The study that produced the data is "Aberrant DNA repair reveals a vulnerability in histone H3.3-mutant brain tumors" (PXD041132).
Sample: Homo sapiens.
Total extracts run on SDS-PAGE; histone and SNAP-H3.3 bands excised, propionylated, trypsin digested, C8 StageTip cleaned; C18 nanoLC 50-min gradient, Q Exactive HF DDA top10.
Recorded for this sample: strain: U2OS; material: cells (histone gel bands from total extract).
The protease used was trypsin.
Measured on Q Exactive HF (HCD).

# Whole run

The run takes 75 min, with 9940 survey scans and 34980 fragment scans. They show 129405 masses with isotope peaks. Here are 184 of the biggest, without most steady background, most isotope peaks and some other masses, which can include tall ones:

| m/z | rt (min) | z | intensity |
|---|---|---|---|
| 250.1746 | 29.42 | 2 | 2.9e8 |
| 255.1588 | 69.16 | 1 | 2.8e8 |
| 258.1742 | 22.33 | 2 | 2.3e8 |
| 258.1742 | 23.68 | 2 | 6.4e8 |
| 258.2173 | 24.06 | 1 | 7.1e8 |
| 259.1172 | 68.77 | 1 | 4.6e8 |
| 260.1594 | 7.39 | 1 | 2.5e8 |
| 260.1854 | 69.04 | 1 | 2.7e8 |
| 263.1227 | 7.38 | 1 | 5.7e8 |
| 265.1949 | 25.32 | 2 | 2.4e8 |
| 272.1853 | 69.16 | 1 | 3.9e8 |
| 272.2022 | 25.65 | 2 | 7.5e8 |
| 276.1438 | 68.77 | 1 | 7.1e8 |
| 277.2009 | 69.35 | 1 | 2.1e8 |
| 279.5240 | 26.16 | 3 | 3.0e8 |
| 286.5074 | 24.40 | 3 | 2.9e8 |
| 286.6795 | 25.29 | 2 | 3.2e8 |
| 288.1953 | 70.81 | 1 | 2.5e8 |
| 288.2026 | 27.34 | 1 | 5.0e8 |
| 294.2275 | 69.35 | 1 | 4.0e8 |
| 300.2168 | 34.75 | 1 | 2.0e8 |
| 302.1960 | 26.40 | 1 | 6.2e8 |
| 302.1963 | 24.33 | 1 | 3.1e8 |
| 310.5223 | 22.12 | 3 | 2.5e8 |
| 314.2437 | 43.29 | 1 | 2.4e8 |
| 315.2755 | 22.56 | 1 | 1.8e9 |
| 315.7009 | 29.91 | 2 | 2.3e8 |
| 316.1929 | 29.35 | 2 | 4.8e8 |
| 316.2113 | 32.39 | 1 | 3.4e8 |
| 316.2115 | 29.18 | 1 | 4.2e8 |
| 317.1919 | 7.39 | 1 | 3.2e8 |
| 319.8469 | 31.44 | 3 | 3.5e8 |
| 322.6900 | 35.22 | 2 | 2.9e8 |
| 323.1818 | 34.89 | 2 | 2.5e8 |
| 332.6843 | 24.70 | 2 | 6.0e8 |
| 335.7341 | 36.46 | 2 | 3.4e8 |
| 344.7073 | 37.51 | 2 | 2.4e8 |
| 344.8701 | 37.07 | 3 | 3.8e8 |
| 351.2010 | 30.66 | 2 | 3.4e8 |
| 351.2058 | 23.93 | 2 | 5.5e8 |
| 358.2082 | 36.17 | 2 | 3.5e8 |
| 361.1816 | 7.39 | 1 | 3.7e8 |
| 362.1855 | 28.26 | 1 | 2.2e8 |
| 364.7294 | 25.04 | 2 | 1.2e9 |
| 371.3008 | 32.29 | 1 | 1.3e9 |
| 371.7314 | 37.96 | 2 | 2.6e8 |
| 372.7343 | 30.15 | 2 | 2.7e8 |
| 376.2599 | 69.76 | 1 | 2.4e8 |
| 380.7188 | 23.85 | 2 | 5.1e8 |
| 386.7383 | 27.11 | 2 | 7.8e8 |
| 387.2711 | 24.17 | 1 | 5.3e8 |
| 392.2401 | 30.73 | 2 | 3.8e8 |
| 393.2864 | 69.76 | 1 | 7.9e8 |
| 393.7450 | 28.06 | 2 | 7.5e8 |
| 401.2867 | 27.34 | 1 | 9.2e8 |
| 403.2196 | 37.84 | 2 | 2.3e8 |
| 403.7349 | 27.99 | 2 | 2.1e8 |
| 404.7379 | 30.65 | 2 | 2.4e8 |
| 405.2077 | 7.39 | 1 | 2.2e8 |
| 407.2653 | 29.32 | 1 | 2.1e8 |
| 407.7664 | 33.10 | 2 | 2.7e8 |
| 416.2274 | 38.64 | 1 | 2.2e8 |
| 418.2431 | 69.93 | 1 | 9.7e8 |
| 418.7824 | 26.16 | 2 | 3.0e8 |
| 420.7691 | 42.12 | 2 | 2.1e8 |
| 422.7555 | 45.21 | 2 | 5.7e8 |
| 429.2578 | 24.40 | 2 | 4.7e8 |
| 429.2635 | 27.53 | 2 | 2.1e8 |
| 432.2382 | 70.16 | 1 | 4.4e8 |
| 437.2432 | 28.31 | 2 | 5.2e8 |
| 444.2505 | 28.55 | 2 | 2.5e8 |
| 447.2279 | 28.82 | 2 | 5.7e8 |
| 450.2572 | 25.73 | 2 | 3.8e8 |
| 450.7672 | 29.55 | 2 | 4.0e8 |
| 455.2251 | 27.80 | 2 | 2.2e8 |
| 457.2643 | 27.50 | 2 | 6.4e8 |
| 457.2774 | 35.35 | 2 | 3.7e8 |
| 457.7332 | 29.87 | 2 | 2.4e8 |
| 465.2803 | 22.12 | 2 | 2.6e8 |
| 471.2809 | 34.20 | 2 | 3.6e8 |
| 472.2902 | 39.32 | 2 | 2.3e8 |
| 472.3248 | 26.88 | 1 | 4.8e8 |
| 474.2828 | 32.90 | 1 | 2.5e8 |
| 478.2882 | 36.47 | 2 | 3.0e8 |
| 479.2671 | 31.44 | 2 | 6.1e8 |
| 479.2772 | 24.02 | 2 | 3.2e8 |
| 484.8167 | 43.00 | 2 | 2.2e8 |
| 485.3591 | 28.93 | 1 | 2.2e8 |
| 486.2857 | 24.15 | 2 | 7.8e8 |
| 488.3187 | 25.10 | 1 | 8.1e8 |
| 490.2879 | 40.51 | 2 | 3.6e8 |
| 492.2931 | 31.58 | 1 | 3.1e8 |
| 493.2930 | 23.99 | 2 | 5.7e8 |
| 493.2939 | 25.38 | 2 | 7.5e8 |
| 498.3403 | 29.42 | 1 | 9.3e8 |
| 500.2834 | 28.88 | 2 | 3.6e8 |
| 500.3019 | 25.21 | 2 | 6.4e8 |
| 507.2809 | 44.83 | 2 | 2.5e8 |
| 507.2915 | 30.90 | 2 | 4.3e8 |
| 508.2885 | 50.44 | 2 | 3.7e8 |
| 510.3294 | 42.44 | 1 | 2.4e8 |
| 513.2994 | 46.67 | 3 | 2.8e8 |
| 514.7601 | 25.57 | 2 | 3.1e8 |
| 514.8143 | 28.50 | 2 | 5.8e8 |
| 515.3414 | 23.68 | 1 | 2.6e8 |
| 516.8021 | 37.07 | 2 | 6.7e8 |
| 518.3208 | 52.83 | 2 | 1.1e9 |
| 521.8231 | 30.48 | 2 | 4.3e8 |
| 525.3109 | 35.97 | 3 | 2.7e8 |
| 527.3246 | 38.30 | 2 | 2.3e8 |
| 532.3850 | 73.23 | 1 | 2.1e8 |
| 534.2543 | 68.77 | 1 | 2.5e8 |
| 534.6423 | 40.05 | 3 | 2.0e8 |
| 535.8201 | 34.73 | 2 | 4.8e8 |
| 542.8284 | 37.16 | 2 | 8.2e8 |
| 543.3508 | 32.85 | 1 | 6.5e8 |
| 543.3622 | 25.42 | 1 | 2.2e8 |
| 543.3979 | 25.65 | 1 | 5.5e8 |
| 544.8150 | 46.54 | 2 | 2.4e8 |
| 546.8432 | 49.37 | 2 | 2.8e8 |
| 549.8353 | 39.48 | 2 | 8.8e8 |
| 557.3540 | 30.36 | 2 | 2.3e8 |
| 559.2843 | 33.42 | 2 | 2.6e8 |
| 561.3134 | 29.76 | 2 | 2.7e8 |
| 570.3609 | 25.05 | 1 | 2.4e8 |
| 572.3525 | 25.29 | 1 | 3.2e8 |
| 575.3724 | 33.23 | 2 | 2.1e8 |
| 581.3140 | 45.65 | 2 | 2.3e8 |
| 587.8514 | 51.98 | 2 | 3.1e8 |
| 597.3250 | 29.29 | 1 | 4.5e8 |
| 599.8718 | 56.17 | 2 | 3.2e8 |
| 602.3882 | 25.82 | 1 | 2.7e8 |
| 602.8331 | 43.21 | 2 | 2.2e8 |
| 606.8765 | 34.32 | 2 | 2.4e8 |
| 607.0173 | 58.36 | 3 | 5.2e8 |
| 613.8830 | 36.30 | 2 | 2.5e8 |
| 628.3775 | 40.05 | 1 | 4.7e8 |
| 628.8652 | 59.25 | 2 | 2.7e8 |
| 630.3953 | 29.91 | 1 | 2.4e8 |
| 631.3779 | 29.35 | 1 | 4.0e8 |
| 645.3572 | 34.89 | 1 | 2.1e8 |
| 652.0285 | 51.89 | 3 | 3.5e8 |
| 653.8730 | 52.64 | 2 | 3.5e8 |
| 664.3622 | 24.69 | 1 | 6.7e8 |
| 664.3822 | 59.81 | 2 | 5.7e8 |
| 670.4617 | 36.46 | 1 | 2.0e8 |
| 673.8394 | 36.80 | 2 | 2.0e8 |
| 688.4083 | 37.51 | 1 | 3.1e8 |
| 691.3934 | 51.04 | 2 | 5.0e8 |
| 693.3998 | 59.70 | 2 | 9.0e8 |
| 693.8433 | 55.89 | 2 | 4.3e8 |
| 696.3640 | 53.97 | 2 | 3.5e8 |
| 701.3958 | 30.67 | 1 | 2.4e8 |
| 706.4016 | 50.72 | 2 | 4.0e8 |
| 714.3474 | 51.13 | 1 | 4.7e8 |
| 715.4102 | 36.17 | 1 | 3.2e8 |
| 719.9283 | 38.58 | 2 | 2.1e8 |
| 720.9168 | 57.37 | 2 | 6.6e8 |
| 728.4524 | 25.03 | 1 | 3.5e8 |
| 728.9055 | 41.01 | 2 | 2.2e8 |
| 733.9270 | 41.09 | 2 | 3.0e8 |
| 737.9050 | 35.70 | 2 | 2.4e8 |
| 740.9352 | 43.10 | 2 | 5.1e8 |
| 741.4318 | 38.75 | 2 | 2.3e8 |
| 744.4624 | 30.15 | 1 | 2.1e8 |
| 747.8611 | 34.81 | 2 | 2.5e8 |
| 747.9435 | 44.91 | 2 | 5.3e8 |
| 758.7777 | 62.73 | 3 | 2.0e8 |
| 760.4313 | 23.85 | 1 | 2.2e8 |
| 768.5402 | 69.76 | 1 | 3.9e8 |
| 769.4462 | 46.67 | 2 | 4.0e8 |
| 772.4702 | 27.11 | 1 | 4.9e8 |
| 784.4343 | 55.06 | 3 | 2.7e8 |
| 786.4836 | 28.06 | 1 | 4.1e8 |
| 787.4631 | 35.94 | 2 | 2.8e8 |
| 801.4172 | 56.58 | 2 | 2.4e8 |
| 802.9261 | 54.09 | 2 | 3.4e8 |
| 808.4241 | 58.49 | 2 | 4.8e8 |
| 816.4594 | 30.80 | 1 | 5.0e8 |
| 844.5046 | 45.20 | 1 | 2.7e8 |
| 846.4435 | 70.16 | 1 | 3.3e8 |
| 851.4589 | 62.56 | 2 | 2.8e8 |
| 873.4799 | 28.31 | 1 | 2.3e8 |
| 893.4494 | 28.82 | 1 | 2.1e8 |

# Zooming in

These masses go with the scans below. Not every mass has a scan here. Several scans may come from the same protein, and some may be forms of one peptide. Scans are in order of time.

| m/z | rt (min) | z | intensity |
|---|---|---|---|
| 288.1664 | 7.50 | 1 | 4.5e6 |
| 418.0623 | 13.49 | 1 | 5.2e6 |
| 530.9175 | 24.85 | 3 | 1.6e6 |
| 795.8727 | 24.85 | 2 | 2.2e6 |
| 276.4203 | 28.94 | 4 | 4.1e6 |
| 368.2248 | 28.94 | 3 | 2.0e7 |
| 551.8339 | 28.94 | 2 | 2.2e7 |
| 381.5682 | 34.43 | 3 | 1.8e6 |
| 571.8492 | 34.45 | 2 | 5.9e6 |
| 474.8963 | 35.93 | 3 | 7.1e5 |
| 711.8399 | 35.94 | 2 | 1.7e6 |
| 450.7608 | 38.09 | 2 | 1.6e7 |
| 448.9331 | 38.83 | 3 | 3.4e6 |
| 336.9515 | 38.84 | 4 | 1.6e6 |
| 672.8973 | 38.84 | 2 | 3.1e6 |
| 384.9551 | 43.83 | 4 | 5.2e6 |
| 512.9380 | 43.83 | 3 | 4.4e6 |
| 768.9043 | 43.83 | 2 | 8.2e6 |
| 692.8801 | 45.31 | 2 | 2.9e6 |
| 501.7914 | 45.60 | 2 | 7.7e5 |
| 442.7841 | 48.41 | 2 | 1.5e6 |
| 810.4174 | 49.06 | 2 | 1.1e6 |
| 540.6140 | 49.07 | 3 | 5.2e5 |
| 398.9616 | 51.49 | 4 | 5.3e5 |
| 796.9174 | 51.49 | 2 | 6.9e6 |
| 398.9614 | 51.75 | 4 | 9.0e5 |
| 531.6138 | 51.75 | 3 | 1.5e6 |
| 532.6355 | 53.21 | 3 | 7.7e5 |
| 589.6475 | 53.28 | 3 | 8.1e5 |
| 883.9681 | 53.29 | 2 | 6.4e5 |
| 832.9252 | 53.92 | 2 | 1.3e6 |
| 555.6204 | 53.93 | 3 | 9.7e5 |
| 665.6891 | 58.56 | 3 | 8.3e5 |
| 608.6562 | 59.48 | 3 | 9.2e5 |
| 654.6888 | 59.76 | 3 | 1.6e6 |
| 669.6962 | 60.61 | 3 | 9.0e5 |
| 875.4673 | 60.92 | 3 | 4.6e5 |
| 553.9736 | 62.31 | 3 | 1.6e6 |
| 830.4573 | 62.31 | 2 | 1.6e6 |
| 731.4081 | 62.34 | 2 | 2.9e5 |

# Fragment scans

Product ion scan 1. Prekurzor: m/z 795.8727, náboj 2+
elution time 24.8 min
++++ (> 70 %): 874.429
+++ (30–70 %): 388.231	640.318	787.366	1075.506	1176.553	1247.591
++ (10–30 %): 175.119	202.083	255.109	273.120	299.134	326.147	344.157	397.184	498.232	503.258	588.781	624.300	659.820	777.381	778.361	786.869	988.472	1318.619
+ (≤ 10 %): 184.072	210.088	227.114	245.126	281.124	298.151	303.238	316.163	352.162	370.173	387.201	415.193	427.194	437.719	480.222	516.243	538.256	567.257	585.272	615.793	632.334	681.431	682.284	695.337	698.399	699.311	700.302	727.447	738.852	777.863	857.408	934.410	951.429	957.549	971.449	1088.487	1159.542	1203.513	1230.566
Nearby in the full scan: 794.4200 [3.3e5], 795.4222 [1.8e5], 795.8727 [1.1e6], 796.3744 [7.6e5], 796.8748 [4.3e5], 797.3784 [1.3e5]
Assigned peaks: y1 175.119, y3 388.231, y4 503.258, y5 640.318, y6 777.381, y7 874.429, y8 988.472, y9 1075.506, y9^2 538.256, y10 1176.553, y10^2 588.781, y11 1247.591, y11^2 624.300, y12 1318.619, y12^2 659.820, y13^2 695.337, y14^2 738.852, b3 202.083, b4 273.120, b5 344.157, b6 415.193, b7 516.243, b11 951.429, b12 1088.487, b13 1203.513, y7-NH3 857.408, y8-NH3 971.449, y11-NH3 1230.566, b3-H2O 184.072, b4-H2O 255.109, b5-H2O 326.147, b6-H2O 397.184, b7-H2O 498.232, b9-H2O 699.311, b11-NH3 934.410, a4 245.126, a5 316.163, a6 387.201, precursor-H2O^2 786.869, precursor-NH3^2 787.366, int. SNP-H2O 281.124, int. SNP 299.134
Candidates:
  GGSAAATSNPHHDNVR 99%

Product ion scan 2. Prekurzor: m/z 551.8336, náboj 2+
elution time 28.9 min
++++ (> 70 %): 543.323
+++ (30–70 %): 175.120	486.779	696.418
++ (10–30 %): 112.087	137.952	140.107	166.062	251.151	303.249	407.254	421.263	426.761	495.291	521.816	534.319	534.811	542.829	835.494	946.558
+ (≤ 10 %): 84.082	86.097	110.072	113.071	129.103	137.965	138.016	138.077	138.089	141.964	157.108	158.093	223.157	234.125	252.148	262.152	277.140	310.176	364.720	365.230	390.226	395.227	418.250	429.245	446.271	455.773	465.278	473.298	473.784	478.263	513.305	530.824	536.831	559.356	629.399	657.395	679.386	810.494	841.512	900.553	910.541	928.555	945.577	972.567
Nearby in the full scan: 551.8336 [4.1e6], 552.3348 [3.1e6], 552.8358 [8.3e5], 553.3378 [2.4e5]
Assigned peaks: y1 175.120, y2 262.152, y3 446.271, y4 559.356, y5 696.418, y6^2 426.761, y7^2 495.291, b2 251.151, b3 407.254, b5 657.395, b6 841.512, b6^2 421.263, b7 928.555, y1-H2O 157.108, y1-NH3 158.093, y3-NH3 429.245, y5-NH3 679.386, y6-NH3 835.494, y6-NH3^2 418.250, y7-NH3 972.567, y7-NH3^2 486.779, b3-NH3 390.226, b7-H2O 910.541, b7-H2O^2 455.773, a2 223.157, a5 629.399, a7 900.553, precursor-H2O^2 542.829, precursor-NH3^2 543.323, imm. L/I 86.097, imm. H 110.072, imm. R-NH3 112.087
Candidates:
  IHRHLK[+56.0262]SR 90%

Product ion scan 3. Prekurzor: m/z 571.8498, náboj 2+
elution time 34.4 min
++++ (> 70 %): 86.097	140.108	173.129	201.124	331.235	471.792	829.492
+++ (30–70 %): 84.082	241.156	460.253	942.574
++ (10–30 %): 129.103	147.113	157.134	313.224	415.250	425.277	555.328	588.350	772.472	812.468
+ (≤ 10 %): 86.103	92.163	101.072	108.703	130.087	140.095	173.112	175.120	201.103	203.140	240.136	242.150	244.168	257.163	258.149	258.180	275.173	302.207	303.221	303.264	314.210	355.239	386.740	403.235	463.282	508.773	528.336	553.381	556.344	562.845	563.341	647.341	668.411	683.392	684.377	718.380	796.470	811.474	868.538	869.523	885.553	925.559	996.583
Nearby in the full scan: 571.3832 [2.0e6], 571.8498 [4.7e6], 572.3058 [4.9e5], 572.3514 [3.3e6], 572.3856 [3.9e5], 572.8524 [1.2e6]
Assigned peaks: y1 147.113, y2 275.173, y3 403.235, y4 460.253, y5 588.350, y6 772.472, y6^2 386.740, y7 829.492, y7^2 415.250, y8 942.574, y8^2 471.792, y9^2 528.336, b2 201.124, b3 314.210, b8 868.538, b9 996.583, y1-H2O 129.103, y1-NH3 130.087, y2-H2O 257.163, y2-NH3 258.149, y7-NH3 812.468, y8-NH3 925.559, y8-NH3^2 463.282, a2 173.129, precursor-H2O^2 562.845, precursor-NH3^2 563.341, int. GK[+56.0262] 242.150, int. K[+56.0262]K 313.224, imm. K-NH3 84.082, imm. L/I 86.097, imm. Q 101.072
Candidates:
  SLIGK[+56.0262]KGQQK 90%

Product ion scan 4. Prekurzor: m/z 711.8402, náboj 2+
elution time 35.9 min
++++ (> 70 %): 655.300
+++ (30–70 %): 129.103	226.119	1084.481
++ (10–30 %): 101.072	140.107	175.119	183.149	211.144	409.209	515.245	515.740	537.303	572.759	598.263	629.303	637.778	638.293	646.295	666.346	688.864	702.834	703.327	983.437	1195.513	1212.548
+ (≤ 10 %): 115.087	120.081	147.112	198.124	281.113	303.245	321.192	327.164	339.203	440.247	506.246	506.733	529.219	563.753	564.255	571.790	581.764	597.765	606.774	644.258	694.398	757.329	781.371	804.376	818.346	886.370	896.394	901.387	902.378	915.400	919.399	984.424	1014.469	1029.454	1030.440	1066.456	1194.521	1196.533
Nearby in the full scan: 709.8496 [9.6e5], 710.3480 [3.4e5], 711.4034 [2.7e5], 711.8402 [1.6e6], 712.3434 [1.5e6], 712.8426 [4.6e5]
Assigned peaks: y2 281.113, y3 409.209, y4 537.303, y5 666.346, y6 781.371, y7 896.394, y8 983.437, y9 1084.481, y10 1212.548, y10^2 606.774, y11^2 655.300, b2 211.144, b3 339.203, b4 440.247, b7 757.329, b8 886.370, b9 1014.469, b10^2 571.790, b11^2 629.303, y9-H2O 1066.456, y10-H2O 1194.521, y10-NH3 1195.513, y10-H2O^2 597.765, y10-NH3^2 598.263, y11-H2O^2 646.295, b3-H2O 321.192, a2 183.149, precursor-H2O^2 702.834, precursor-NH3^2 703.327, int. PQ-CO 198.124, int. PQ 226.119, int. PQT 327.164, imm. Q 101.072, imm. F 120.081
Candidates:
  LPQTSDDEKKDF 99%

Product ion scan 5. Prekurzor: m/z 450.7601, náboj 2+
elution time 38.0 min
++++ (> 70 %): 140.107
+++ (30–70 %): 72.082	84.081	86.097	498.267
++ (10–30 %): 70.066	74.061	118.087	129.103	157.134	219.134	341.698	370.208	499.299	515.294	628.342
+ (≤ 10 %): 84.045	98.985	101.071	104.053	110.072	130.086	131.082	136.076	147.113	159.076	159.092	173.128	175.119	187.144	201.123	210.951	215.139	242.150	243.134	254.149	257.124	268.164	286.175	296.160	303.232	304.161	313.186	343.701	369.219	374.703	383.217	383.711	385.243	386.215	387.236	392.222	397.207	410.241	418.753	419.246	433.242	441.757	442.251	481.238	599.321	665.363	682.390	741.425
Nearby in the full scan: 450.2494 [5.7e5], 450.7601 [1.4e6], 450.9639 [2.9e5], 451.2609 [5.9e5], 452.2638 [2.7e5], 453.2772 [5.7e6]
Assigned peaks: y1 118.087, y2 219.134, b2 242.150, b3 370.208, b4 498.267, b5 682.390, b5^2 341.698, b6^2 392.222, y2-H2O 201.123, y3-H2O 385.243, b4-NH3 481.238, b5-NH3 665.363, b6-H2O^2 383.217, b6-NH3^2 383.711, a1 157.134, precursor-H2O^2 441.757, precursor-NH3^2 442.251, imm. V 72.082, imm. T 74.061, imm. Q-NH3 84.045, imm. Q 101.071
Candidates:
  K[+56.0262]GQQK[+56.0262]TV 40%
  [+56.0262]-KGQQK[+56.0262]TV 15%
  another sequence or form 45%

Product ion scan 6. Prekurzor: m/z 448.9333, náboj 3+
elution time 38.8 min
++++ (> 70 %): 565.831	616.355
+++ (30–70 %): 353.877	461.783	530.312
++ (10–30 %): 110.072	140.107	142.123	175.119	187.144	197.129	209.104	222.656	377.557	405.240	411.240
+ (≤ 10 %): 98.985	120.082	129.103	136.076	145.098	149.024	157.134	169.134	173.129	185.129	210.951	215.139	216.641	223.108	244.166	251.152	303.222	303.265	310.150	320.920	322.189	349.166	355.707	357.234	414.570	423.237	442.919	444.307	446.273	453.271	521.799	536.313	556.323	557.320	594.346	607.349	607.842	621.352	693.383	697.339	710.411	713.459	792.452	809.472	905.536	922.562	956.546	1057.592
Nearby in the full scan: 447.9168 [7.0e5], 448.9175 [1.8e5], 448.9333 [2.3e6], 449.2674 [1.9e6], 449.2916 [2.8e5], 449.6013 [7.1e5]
Assigned peaks: y1 175.119, y3 444.307, y3^2 222.656, y5 710.411, y5^2 355.707, y6 809.472, y6^2 405.240, y7 922.562, y7^2 461.783, y8^2 530.312, y8^3 353.877, y9^2 565.831, y9^3 377.557, y10^2 616.355, y10^3 411.240, b2 215.139, b4 423.237, y4-NH3 556.323, y5-NH3 693.383, y6-NH3 792.452, y7-NH3 905.536, y7-NH3^2 453.271, y8-NH3^2 521.799, y9-NH3^2 557.320, y10-H2O^2 607.349, y10-NH3^2 607.842, b2-H2O 197.129, a2 187.144, int. AH 209.104, int. HL 251.152, int. TAH 310.150, int. AHL 322.189, imm. H 110.072
Candidates:
  ITAHLVHELRR 99%

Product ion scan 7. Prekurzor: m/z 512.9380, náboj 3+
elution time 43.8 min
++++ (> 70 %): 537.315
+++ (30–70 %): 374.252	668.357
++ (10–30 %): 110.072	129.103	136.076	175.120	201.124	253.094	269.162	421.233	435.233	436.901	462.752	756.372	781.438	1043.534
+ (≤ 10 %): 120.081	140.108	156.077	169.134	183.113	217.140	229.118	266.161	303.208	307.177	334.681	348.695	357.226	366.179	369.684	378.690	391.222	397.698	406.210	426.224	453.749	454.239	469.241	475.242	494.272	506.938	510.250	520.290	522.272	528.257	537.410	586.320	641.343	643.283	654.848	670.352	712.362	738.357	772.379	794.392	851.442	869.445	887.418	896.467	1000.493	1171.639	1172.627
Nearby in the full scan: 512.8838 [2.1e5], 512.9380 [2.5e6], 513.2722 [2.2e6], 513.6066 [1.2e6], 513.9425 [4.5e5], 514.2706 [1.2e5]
Assigned peaks: y1 175.120, y3 374.252, y4 537.315, y4^2 269.162, y5 668.357, y5^2 334.681, y6 781.438, y6^2 391.222, y7 896.467, y8 1043.534, y8^2 522.272, y9 1171.639, y9^2 586.320, y10^2 654.848, y10^3 436.901, y11^2 712.362, y11^3 475.242, b2 229.118, b3 366.179, b4 494.272, b5 641.343, b6 756.372, b6^2 378.690, b7 869.445, b7^2 435.233, b8 1000.493, y3-NH3 357.226, y4-NH3 520.290, b6-H2O 738.357, b6-H2O^2 369.684, b7-H2O 851.442, b7-H2O^2 426.224, a2 201.124, precursor-H2O^3 506.938, int. DH 253.094, int. HK 266.161, int. DHKF 528.257, imm. H 110.072, imm. F 120.081, imm. Y 136.076
Candidates:
  LDHKFDLMYAKR 99%

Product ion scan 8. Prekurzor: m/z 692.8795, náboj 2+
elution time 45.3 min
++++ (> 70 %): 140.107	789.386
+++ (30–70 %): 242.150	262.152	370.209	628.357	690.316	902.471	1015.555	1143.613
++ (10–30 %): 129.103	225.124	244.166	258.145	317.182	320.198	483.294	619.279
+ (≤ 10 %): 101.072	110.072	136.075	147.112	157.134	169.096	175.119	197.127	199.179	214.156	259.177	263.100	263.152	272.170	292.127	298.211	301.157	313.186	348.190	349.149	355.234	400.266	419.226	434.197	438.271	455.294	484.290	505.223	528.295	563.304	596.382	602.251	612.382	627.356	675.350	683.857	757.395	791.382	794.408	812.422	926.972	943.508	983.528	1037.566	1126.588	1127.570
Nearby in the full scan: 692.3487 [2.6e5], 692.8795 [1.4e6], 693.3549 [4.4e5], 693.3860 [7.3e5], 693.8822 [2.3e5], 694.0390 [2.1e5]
Assigned peaks: y1 175.119, y2 262.152, y4 434.197, y6 619.279, y7 690.316, y8 789.386, y9 902.471, y10 1015.555, y11 1143.613, b2 242.150, b3 370.209, b4 483.294, b5 596.382, y6-NH3 602.251, y11-NH3 1126.588, y11-H2O^2 563.304, b2-NH3 225.124, a2 214.156, int. K[+56.0262]Q 313.186, int. QLI 355.234, imm. Q 101.072
Candidates:
  GK[+56.0262]QLIVANAGDSR 90%

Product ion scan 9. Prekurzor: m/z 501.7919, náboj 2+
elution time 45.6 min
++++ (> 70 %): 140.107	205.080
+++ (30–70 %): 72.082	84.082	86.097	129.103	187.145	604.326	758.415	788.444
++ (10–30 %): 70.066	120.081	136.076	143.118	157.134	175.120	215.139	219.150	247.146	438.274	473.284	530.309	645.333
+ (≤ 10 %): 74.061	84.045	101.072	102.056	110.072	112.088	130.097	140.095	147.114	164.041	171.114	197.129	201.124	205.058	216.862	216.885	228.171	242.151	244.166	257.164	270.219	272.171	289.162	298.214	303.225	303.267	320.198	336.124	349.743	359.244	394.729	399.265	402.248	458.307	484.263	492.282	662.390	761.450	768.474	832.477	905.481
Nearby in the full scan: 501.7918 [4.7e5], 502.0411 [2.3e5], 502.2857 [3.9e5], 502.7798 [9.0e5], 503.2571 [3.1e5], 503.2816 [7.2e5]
Assigned peaks: y1 175.120, y2 289.162, y3 402.248, y4 473.284, y5 604.326, y6 788.444, y6^2 394.729, b2 215.139, b3 399.265, b4 530.309, b2-H2O 197.129, a1 74.061, a2 187.145, imm. L/I 86.097, imm. R-NH3 112.088
Candidates:
  TLK[+56.0262]MAINR 90%

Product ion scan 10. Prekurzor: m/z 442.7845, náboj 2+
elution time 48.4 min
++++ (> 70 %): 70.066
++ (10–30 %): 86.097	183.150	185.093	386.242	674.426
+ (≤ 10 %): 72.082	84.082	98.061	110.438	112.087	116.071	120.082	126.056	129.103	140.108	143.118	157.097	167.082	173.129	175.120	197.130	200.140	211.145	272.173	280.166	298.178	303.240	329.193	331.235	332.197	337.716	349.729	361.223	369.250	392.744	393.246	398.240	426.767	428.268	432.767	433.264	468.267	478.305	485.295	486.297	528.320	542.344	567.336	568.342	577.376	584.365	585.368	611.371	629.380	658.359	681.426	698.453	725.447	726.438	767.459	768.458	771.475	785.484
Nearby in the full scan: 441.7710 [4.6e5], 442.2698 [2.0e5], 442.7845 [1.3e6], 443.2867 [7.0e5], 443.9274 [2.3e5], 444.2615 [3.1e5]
Assigned peaks: y2 331.235, y3 478.305, y4 577.376, y5 674.426, y5^2 337.716, y6 771.475, y6^2 386.242, b2 211.145, y1-H2O 129.103, b6-NH3^2 361.223, a2 183.150, int. PV 197.130, int. FK[+56.0262] 332.197, int. PVFK[+56.0262] 528.320, imm. P 70.066, imm. V 72.082, imm. K-NH3 84.082, imm. L/I 86.097, imm. F 120.082
Candidates:
  LPPVFK[+56.0262]K 80%
  LPPVFKK[+56.0262] 10%

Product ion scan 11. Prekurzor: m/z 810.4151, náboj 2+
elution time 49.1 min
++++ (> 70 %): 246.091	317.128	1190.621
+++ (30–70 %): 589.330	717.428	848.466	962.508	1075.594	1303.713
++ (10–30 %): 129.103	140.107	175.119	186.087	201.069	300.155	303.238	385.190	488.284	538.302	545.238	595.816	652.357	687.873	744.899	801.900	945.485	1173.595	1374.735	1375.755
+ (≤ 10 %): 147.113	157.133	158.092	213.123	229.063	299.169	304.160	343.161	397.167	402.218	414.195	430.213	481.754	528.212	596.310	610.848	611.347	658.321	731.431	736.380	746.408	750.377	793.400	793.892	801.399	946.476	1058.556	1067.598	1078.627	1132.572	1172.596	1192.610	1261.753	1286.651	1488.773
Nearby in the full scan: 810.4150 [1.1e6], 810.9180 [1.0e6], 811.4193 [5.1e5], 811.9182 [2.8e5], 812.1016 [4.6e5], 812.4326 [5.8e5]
Assigned peaks: y1 175.119, y2 304.160, y3 488.284, y4 589.330, y5 717.428, y6 848.466, y7 962.508, y7^2 481.754, y8 1075.594, y8^2 538.302, y9 1190.621, y9^2 595.816, y10 1303.713, y10^2 652.357, y11 1374.735, y11^2 687.873, y12 1488.773, y12^2 744.899, b2 246.091, b3 317.128, b4 430.213, b5 545.238, b6 658.321, y1-NH3 158.092, y7-NH3 945.485, y8-NH3 1058.556, y9-H2O 1172.596, y9-NH3 1173.595, y12-NH3^2 736.380, b2-NH3 229.063, b5-NH3 528.212, a4 402.218, precursor-H2O^2 801.399, precursor-NH3^2 801.900, int. NA 186.087, int. ALD 300.155, int. DLN 343.161
Candidates:
  MNALDLNMKTK[+56.0262]ER 90%

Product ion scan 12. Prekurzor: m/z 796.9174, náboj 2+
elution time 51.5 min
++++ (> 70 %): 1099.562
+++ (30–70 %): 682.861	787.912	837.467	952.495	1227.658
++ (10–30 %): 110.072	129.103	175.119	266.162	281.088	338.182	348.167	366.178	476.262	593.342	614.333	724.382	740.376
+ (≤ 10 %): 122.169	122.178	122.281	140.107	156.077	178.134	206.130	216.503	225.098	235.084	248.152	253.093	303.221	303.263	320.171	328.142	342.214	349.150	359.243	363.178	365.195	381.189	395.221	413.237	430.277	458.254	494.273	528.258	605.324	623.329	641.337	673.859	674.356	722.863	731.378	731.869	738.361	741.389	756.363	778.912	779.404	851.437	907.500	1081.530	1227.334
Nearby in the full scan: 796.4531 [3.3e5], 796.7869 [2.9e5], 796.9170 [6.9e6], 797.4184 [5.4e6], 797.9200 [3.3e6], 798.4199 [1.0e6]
Against scan 7, this peptide measures about 56.03 Da heavier. Recurring here: that scan's b3, b4, b5, b6 and y1. Moved by the same mass: scan 7's y3 to 430.277, y4 to 593.342, y5 to 724.382, y6 to 837.467, y7 to 952.495.
Assigned peaks: y1 175.119, y2 359.243, y3 430.277, y4 593.342, y5 724.382, y6 837.467, y7 952.495, y8 1099.562, y9 1227.658, y9^2 614.333, y10^2 682.861, y11^2 740.376, b3 366.178, b4 494.273, b5 641.337, b6 756.363, y2-NH3 342.214, y9-H2O^2 605.324, y10-H2O^2 673.859, y11-H2O^2 731.378, y11-NH3^2 731.869, b3-H2O 348.167, b4-H2O 476.262, b5-H2O 623.329, b6-H2O 738.361, b7-H2O 851.437, a3 338.182, precursor-H2O^2 787.912, int. DH-CO 225.098, int. DH 253.093, int. HK 266.162, int. DHK 381.189, int. DHKF 528.258, imm. H 110.072, y10-H2O^2 isotope 674.356
Candidates:
  LDHKFDLMYAK[+56.0262]R 90%

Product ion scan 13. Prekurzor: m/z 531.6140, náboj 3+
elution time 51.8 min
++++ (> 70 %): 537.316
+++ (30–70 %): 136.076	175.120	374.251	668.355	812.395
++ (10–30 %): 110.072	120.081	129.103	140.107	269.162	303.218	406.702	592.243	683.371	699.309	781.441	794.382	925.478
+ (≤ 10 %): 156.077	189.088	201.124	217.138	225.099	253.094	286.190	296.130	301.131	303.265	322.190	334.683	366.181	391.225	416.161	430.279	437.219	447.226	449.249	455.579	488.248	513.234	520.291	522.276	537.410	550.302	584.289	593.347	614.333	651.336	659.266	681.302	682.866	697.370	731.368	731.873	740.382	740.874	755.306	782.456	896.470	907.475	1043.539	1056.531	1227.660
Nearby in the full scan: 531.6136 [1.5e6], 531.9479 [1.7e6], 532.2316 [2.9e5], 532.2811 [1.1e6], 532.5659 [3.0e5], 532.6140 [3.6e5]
The same neutral mass as scan 12, in a different charge state and at about the same time. A modification may sit on another residue here, which would move the fragments between the two sites. Shared peaks include scan 12's b3, y1, y9, y9^2, y10^2 and y11^2.
Assigned peaks: y1 175.120, y2 303.218, y3 374.251, y4 537.316, y4^2 269.162, y5 668.355, y5^2 334.683, y6 781.441, y6^2 391.225, y7 896.470, y8 1043.539, y8^2 522.276, y9 1227.660, y9^2 614.333, y10^2 682.866, y10^3 455.579, y11^2 740.382, b3 366.181, b4 550.302, b5 697.370, b6 812.395, b6^2 406.702, b7 925.478, b8 1056.531, y2-NH3 286.190, y4-NH3 520.291, y5-NH3 651.336, y11-H2O^2 731.368, y11-NH3^2 731.873, b6-H2O 794.382, b7-H2O 907.475, a2 201.124, int. DH-CO 225.099, int. DH 253.094, int. HK[+56.0262] 322.190, int. DHK[+56.0262] 437.219, int. K[+56.0262]FD 447.226, int. DHK[+56.0262]F 584.289, imm. H 110.072, imm. F 120.081, imm. Y 136.076, y10^2 isotope 683.371
Candidates:
  LDHK[+56.0262]FDLMYAKR 90%

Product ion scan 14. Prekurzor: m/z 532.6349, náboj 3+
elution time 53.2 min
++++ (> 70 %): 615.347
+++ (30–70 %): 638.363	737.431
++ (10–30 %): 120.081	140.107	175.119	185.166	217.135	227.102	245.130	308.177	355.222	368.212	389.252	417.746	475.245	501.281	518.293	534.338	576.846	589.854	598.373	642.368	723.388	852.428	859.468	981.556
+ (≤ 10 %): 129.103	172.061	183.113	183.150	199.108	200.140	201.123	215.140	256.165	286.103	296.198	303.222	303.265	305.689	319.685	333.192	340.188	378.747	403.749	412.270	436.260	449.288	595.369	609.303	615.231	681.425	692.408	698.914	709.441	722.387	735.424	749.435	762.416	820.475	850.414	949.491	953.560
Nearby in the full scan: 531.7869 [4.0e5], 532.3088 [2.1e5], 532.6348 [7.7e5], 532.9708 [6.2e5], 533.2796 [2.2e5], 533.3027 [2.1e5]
Assigned peaks: y1 175.119, y3 389.252, y4 518.293, y5 615.347, y5^2 308.177, y6 762.416, y7 859.468, b2 256.165, b3 412.270, b5 638.363, b5^2 319.685, b6 737.431, b7^2 417.746, b8 981.556, a6 709.441, a8 953.560, int. PE-CO 199.108, int. IT 215.140, int. PF-CO 217.135, int. PE 227.102, int. PF 245.130, int. PEI 340.188, imm. F 120.081
Candidates:
  AK[+56.0262]RPEVPFPEITR 85%
  another sequence or form 15%

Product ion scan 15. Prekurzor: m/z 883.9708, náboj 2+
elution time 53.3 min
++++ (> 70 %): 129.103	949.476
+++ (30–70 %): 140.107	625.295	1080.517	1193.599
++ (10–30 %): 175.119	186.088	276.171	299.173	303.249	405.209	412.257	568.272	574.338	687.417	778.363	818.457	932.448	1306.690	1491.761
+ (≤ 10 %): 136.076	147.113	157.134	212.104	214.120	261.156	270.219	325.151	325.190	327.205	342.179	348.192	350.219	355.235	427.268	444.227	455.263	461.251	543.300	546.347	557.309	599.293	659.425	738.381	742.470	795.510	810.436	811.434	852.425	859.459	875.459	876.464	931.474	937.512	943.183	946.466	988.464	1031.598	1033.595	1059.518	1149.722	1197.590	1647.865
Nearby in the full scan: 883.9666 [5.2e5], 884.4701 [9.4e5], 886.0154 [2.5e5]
Assigned peaks: y1 147.113, y2 261.156, y3 348.192, y4 405.209, y5 568.272, y6 625.295, y7 738.381, y8 852.425, y9 949.476, y10 1080.517, y11 1193.599, y12 1306.690, y14 1491.761, y15^2 810.436, b2 276.171, b4 461.251, b5 574.338, b6 687.417, b7 818.457, y1-H2O 129.103, y9-H2O 931.474, y9-NH3 932.448, b4-NH3 444.227, b5-NH3 557.309, a6 659.425, precursor-NH3^2 875.459, int. GQ 186.088, int. PN 212.104, int. GQI 299.173, int. PNI 325.190, int. QIL 355.235, int. GQIL 412.257, int. KGQI 427.268, imm. Y 136.076
Candidates:
  FKGQILMPNIGYGSNK 99%

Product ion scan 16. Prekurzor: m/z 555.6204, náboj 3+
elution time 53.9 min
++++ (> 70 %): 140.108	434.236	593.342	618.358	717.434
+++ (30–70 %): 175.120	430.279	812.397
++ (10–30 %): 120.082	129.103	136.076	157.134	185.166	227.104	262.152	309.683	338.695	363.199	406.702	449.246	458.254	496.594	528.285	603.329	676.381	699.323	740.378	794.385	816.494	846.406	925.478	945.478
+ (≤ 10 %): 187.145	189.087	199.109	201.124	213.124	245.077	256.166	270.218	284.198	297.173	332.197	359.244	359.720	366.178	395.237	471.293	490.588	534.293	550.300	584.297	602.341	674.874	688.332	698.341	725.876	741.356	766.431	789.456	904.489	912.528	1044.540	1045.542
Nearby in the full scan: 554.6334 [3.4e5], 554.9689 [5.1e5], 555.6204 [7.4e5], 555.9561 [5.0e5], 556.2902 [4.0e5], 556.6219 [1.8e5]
Against scan 12, this peptide measures about 72.02 Da heavier. Shared peaks include scan 12's b3, y1, y2, y3 and y4.
Assigned peaks: y1 175.120, y2 359.244, y3 430.279, y4 593.342, y4^2 297.173, y5 740.378, b3 366.178, b4 550.300, b6 812.397, b6^2 406.702, b7 925.478, y5-CH4SO 676.381, y7-CH4SO 904.489, b6-H2O 794.385, a2 201.124, precursor-CH4SO^3 534.293, imm. F 120.082, imm. Y 136.076
Candidates:
  LDHK[+56.0262]FDLM[+15.9949]YAK[+56.0262]R 90%

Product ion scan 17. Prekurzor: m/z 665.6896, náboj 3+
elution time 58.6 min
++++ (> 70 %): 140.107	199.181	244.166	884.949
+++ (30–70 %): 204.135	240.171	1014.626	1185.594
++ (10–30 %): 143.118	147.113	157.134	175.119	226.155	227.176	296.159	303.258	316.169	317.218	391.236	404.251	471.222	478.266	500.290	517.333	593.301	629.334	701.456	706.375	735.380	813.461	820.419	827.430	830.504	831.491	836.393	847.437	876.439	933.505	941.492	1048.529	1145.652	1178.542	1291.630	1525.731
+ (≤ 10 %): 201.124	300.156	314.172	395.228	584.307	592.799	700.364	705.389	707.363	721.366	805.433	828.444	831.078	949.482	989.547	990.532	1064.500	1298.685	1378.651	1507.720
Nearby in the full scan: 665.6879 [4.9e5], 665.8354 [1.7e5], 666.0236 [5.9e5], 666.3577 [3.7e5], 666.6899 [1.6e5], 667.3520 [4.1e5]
Assigned peaks: y1 147.113, y2 244.166, y3 391.236, y4 478.266, y6 705.389, y7 820.419, y8 933.505, y9 1048.529, y10 1185.594, y10^2 593.301, y11 1298.685, y13^2 735.380, y14^2 827.430, y15^2 884.949, y16^2 941.492, b2 227.176, y2-H2O 226.155, a2 199.181, int. IS 201.124, int. DK[+56.0262] 300.156, int. DK[+56.0262]NG 471.222
Candidates:
  IIDK[+56.0262]NGIHDLDNISFPK 90%

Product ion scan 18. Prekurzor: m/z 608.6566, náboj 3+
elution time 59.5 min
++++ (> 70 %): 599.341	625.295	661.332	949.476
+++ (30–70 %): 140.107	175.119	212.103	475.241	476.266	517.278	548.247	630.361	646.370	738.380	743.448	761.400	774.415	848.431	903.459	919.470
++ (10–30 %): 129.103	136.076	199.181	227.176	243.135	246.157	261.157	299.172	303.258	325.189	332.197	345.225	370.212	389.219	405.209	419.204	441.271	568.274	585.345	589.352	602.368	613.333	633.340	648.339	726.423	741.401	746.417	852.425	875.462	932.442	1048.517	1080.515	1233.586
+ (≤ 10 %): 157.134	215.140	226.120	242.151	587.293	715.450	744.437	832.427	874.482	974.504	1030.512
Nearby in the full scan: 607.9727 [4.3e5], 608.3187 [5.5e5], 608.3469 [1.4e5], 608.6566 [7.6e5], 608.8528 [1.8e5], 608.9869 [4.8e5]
Assigned peaks: y2 261.157, y4 405.209, y5 568.274, y6 625.295, y7 738.380, y8 852.425, y9 949.476, y9^2 475.241, y10 1080.515, b2 332.197, b3 389.219, b4 517.278, b5 630.361, b6 743.448, b7 874.482, y1-H2O 129.103, y9-NH3 932.442, b5-NH3 613.333, b6-NH3 726.423, a5 602.368, a6 715.450, int. GQI 299.172, int. PNI 325.189, int. K[+56.0262]GQ 370.212, imm. Y 136.076
Candidates:
  FK[+56.0262]GQILMPNIGYGSNK isolated at M+1 90%

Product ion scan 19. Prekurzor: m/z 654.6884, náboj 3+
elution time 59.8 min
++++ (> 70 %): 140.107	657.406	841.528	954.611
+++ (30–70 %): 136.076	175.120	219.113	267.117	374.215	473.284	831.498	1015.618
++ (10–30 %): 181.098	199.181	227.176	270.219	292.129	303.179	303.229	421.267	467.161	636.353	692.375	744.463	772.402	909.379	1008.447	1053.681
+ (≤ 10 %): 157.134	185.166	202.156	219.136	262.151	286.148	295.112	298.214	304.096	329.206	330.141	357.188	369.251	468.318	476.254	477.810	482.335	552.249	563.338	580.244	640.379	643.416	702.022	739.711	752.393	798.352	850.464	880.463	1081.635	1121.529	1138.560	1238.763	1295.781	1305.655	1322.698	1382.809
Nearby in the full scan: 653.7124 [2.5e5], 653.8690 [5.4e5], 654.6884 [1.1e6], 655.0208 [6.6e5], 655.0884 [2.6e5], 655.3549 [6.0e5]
Assigned peaks: y1 175.120, y2 303.179, y3 374.215, y4 473.284, y5 657.406, y5^2 329.206, y6 841.528, y6^2 421.267, y7 954.611, y7^2 477.810, y8 1053.681, y10 1238.763, y11 1295.781, y12 1382.809, b2 295.112, b4 467.161, b5 580.244, b9 909.379, b10 1008.447, b11 1121.529, b12 1305.655, y2-NH3 286.148, y3-NH3 357.188, y5-NH3 640.379, a2 267.117, a5 552.249, int. LK[+56.0262]-CO 270.219, int. LK[+56.0262] 298.214, int. MGD 304.096, int. SGGQ 330.141, int. K[+56.0262]K[+56.0262] 369.251, int. K[+56.0262]K[+56.0262]V 468.318, int. LK[+56.0262]K[+56.0262] 482.335, imm. Y 136.076
Candidates:
  YMGDLSGGQVLK[+56.0262]K[+56.0262]VAQR 90%

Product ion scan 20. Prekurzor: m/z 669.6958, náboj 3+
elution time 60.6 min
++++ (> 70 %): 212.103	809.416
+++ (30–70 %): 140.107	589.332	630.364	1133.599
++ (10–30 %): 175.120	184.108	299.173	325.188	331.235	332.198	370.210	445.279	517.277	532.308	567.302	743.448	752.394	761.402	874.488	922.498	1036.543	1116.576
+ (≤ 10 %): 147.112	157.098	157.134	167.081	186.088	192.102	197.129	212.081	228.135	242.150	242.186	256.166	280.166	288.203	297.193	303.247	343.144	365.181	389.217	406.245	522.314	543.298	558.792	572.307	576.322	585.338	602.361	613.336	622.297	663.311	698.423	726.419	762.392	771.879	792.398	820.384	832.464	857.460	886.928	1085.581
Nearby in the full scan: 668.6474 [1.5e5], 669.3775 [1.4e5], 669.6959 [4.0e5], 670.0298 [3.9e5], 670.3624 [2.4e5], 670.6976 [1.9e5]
Assigned peaks: y1 147.112, y2 331.235, y3 445.279, y4 532.308, y5 589.332, y6 752.394, y7 809.416, y8 922.498, y9 1036.543, y10 1133.599, y10^2 567.302, b2 332.198, b3 389.217, b4 517.277, b5 630.364, b6 743.448, b7 874.488, b9 1085.581, b9^2 543.298, y5-NH3 572.307, y7-NH3 792.398, y10-NH3 1116.576, y10-NH3^2 558.792, b5-NH3 613.336, b6-NH3 726.419, b7-NH3 857.460, int. PN-CO 184.108, int. GQ 186.088, int. PN 212.103, int. NI 228.135, int. K[+56.0262]G 242.150, int. NK[+56.0262] 299.173, int. PNI 325.188, int. MPN 343.144, int. K[+56.0262]GQ 370.210
Candidates:
  FK[+56.0262]GQILMPNIGYGSNK[+56.0262]K 85%
  another sequence or form 15%

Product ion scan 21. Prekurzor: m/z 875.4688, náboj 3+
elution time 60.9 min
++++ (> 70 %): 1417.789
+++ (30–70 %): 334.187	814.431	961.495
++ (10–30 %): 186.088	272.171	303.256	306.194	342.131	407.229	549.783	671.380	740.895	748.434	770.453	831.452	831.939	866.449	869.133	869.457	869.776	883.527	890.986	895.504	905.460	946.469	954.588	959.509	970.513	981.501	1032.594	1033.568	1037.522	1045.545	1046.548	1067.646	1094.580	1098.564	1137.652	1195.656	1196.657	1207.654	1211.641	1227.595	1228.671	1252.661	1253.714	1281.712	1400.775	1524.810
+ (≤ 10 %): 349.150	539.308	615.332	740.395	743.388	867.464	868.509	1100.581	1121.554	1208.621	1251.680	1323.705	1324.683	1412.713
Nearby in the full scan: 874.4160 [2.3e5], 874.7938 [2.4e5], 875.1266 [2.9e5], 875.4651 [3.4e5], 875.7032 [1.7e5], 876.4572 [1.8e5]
Assigned peaks: y5 615.332, y6 743.388, y7 814.431, y8 961.495, y10 1227.595, b9 970.513, b10 1098.564, b10^2 549.783, b11 1211.641, b13 1524.810, b14^2 831.452, y15-NH3^2 905.460, b8-NH3 866.449, precursor-NH3^3 869.133
Candidates:
  RIPWTAASSQLK[+56.0262]EHFAQFGHVR isolated at M+2 40%
  another sequence or form 60%

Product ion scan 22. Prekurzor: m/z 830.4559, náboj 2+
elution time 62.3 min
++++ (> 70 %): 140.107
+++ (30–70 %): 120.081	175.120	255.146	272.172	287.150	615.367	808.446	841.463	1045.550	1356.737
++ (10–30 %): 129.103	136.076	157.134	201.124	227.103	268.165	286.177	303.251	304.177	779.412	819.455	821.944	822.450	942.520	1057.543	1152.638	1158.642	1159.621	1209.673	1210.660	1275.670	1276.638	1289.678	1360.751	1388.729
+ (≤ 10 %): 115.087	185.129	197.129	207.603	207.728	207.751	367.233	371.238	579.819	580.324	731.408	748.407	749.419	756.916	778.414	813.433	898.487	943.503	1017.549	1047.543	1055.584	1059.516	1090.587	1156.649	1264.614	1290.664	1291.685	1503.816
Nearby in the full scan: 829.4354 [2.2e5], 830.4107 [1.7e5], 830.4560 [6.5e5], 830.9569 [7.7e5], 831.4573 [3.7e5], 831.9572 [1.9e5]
Assigned peaks: y1 175.120, y2 272.172, y3 371.238, y5 615.367, y7 841.463, y8 942.520, y9 1055.584, y10 1152.638, y11 1209.673, y12 1356.737, y13^2 756.916, b2 304.177, b7 819.455, b9 1045.550, b10 1158.642, b10^2 579.819, b11 1289.678, b12 1388.729, y2-NH3 255.146, y13-NH3^2 748.407, b2-NH3 287.150, b8-H2O 898.487, a9 1017.549, a12 1360.751, precursor-NH3^2 821.944, int. VP 197.129, int. PE 227.103, int. GPL 268.165, imm. F 120.081, b10^2 isotope 580.324, precursor-NH3^2 isotope 822.450
Candidates:
  FRFGPLTPELMVPR 99%

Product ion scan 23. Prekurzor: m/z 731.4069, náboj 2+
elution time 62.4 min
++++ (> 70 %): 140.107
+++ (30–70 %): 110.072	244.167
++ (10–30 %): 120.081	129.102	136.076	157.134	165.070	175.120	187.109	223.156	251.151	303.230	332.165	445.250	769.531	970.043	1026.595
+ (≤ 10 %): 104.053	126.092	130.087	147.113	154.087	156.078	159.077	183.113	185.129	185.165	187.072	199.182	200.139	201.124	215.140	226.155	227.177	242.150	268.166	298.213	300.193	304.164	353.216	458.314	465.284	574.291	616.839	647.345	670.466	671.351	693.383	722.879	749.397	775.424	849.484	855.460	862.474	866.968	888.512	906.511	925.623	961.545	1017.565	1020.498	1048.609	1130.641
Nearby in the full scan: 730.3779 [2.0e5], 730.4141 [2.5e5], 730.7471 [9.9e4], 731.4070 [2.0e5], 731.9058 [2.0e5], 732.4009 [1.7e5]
Assigned peaks: y1 147.113, y2 244.167, y8 888.512, y9 1017.565, y10 1130.641, b2 332.165, b3 445.250, b4 574.291, b8 1020.498, y1-H2O 129.102, y1-NH3 130.087, y2-H2O 226.155, b2-CH4SO 268.166, imm. M 104.053, imm. F 120.081
Candidates:
  M[+15.9949]K[+56.0262]IELFADVVPK 90%

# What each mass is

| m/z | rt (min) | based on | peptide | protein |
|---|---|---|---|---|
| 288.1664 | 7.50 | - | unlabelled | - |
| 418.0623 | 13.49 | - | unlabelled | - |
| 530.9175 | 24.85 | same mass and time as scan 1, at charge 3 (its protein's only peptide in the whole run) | GGSAAATSNPHHDNVR | MFF (rests on one peptide) |
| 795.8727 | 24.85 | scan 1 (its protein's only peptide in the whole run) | GGSAAATSNPHHDNVR | MFF (rests on one peptide) |
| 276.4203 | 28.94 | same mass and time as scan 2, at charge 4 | IHRHLK[+56.0262]SR | H2AZ1 |
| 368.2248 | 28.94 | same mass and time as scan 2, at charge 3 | IHRHLK[+56.0262]SR | H2AZ1 |
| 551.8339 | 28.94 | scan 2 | IHRHLK[+56.0262]SR | H2AZ1 |
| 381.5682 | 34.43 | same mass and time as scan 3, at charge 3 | SLIGK[+56.0262]KGQQK | H2AZ1 (or a close relative) |
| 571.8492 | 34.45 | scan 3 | SLIGK[+56.0262]KGQQK | H2AZ1 (or a close relative) |
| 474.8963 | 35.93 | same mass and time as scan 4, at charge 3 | LPQTSDDEKKDF | SLIRP |
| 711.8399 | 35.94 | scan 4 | LPQTSDDEKKDF | SLIRP |
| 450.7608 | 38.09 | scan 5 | K[+56.0262]GQQK[+56.0262]TV (only a guess) | H2AZ1, if the peptide is right |
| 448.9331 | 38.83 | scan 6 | ITAHLVHELRR | ACAA2 |
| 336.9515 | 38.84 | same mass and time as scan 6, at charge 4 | ITAHLVHELRR | ACAA2 |
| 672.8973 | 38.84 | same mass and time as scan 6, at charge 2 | ITAHLVHELRR | ACAA2 |
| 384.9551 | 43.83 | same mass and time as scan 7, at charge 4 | LDHKFDLMYAKR | TUBA1A (or a close relative) |
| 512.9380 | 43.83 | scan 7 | LDHKFDLMYAKR | TUBA1A (or a close relative) |
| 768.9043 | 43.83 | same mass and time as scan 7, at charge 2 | LDHKFDLMYAKR | TUBA1A (or a close relative) |
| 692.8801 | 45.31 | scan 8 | GK[+56.0262]QLIVANAGDSR | PPM1G |
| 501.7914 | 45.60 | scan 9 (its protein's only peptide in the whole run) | TLK[+56.0262]MAINR | WDSUB1 (rests on one peptide) |
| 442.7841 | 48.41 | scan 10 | LPPVFK[+56.0262]K (site uncertain) | ACAA2 |
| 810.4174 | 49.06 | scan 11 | MNALDLNMKTK[+56.0262]ER | HMOX2 |
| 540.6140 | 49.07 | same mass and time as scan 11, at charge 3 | MNALDLNMKTK[+56.0262]ER | HMOX2 |
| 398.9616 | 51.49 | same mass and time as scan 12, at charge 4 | LDHKFDLMYAK[+56.0262]R | TUBA1A (or a close relative) |
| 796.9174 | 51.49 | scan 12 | LDHKFDLMYAK[+56.0262]R | TUBA1A (or a close relative) |
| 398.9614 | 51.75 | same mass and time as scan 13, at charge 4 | LDHK[+56.0262]FDLMYAKR | TUBA1A (or a close relative) |
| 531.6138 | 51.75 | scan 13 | LDHK[+56.0262]FDLMYAKR | TUBA1A (or a close relative) |
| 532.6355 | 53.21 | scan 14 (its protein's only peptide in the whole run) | AK[+56.0262]RPEVPFPEITR | HMG20A (rests on one peptide) |
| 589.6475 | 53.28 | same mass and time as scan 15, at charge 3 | FKGQILMPNIGYGSNK | RPL32 |
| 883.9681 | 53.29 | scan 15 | FKGQILMPNIGYGSNK | RPL32 |
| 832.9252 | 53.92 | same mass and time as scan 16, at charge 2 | LDHK[+56.0262]FDLM[+15.9949]YAK[+56.0262]R | TUBA1A (or a close relative) |
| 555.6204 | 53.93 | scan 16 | LDHK[+56.0262]FDLM[+15.9949]YAK[+56.0262]R | TUBA1A (or a close relative) |
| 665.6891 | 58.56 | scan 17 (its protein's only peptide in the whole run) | IIDK[+56.0262]NGIHDLDNISFPK | PSMB2 (rests on one peptide) |
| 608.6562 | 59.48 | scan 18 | FK[+56.0262]GQILMPNIGYGSNK isolated at M+1 | RPL32 |
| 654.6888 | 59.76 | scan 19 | YMGDLSGGQVLK[+56.0262]K[+56.0262]VAQR | HMOX2 |
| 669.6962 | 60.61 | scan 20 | FK[+56.0262]GQILMPNIGYGSNK[+56.0262]K | RPL32 |
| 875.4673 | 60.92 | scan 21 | RIPWTAASSQLK[+56.0262]EHFAQFGHVR isolated at M+2 (only a guess) | SLIRP, if the peptide is right |
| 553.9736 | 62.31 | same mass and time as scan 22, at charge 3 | FRFGPLTPELMVPR | RFC5 |
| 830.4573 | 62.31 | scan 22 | FRFGPLTPELMVPR | RFC5 |
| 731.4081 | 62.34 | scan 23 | M[+15.9949]K[+56.0262]IELFADVVPK | PPIH |

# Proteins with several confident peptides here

- Scans 2 and 3: 2 peptides of Histone H2A.Z (H2AZ1, P0C0S5). These scans cover residues 33-40 and 117-126 of its 128 residues. 1 of the peptides could also come from a close relative. Scan 5 may belong here too.
- Scans 6 and 10: 2 peptides of 3-ketoacyl-CoA thiolase, mitochondrial (ACAA2, P42765). These scans cover residues 235-241 and 361-371 of its 397 residues.
- Scans 11 and 19: 2 peptides of Heme oxygenase 2 (HMOX2, P30519). These scans cover residues 157-173 and 206-218 of its 316 residues.
- Scans 15, 18 and 20: 2 peptides of Large ribosomal subunit protein eL32 (RPL32, P62910). These scans cover residues 49-65 of its 135 residues.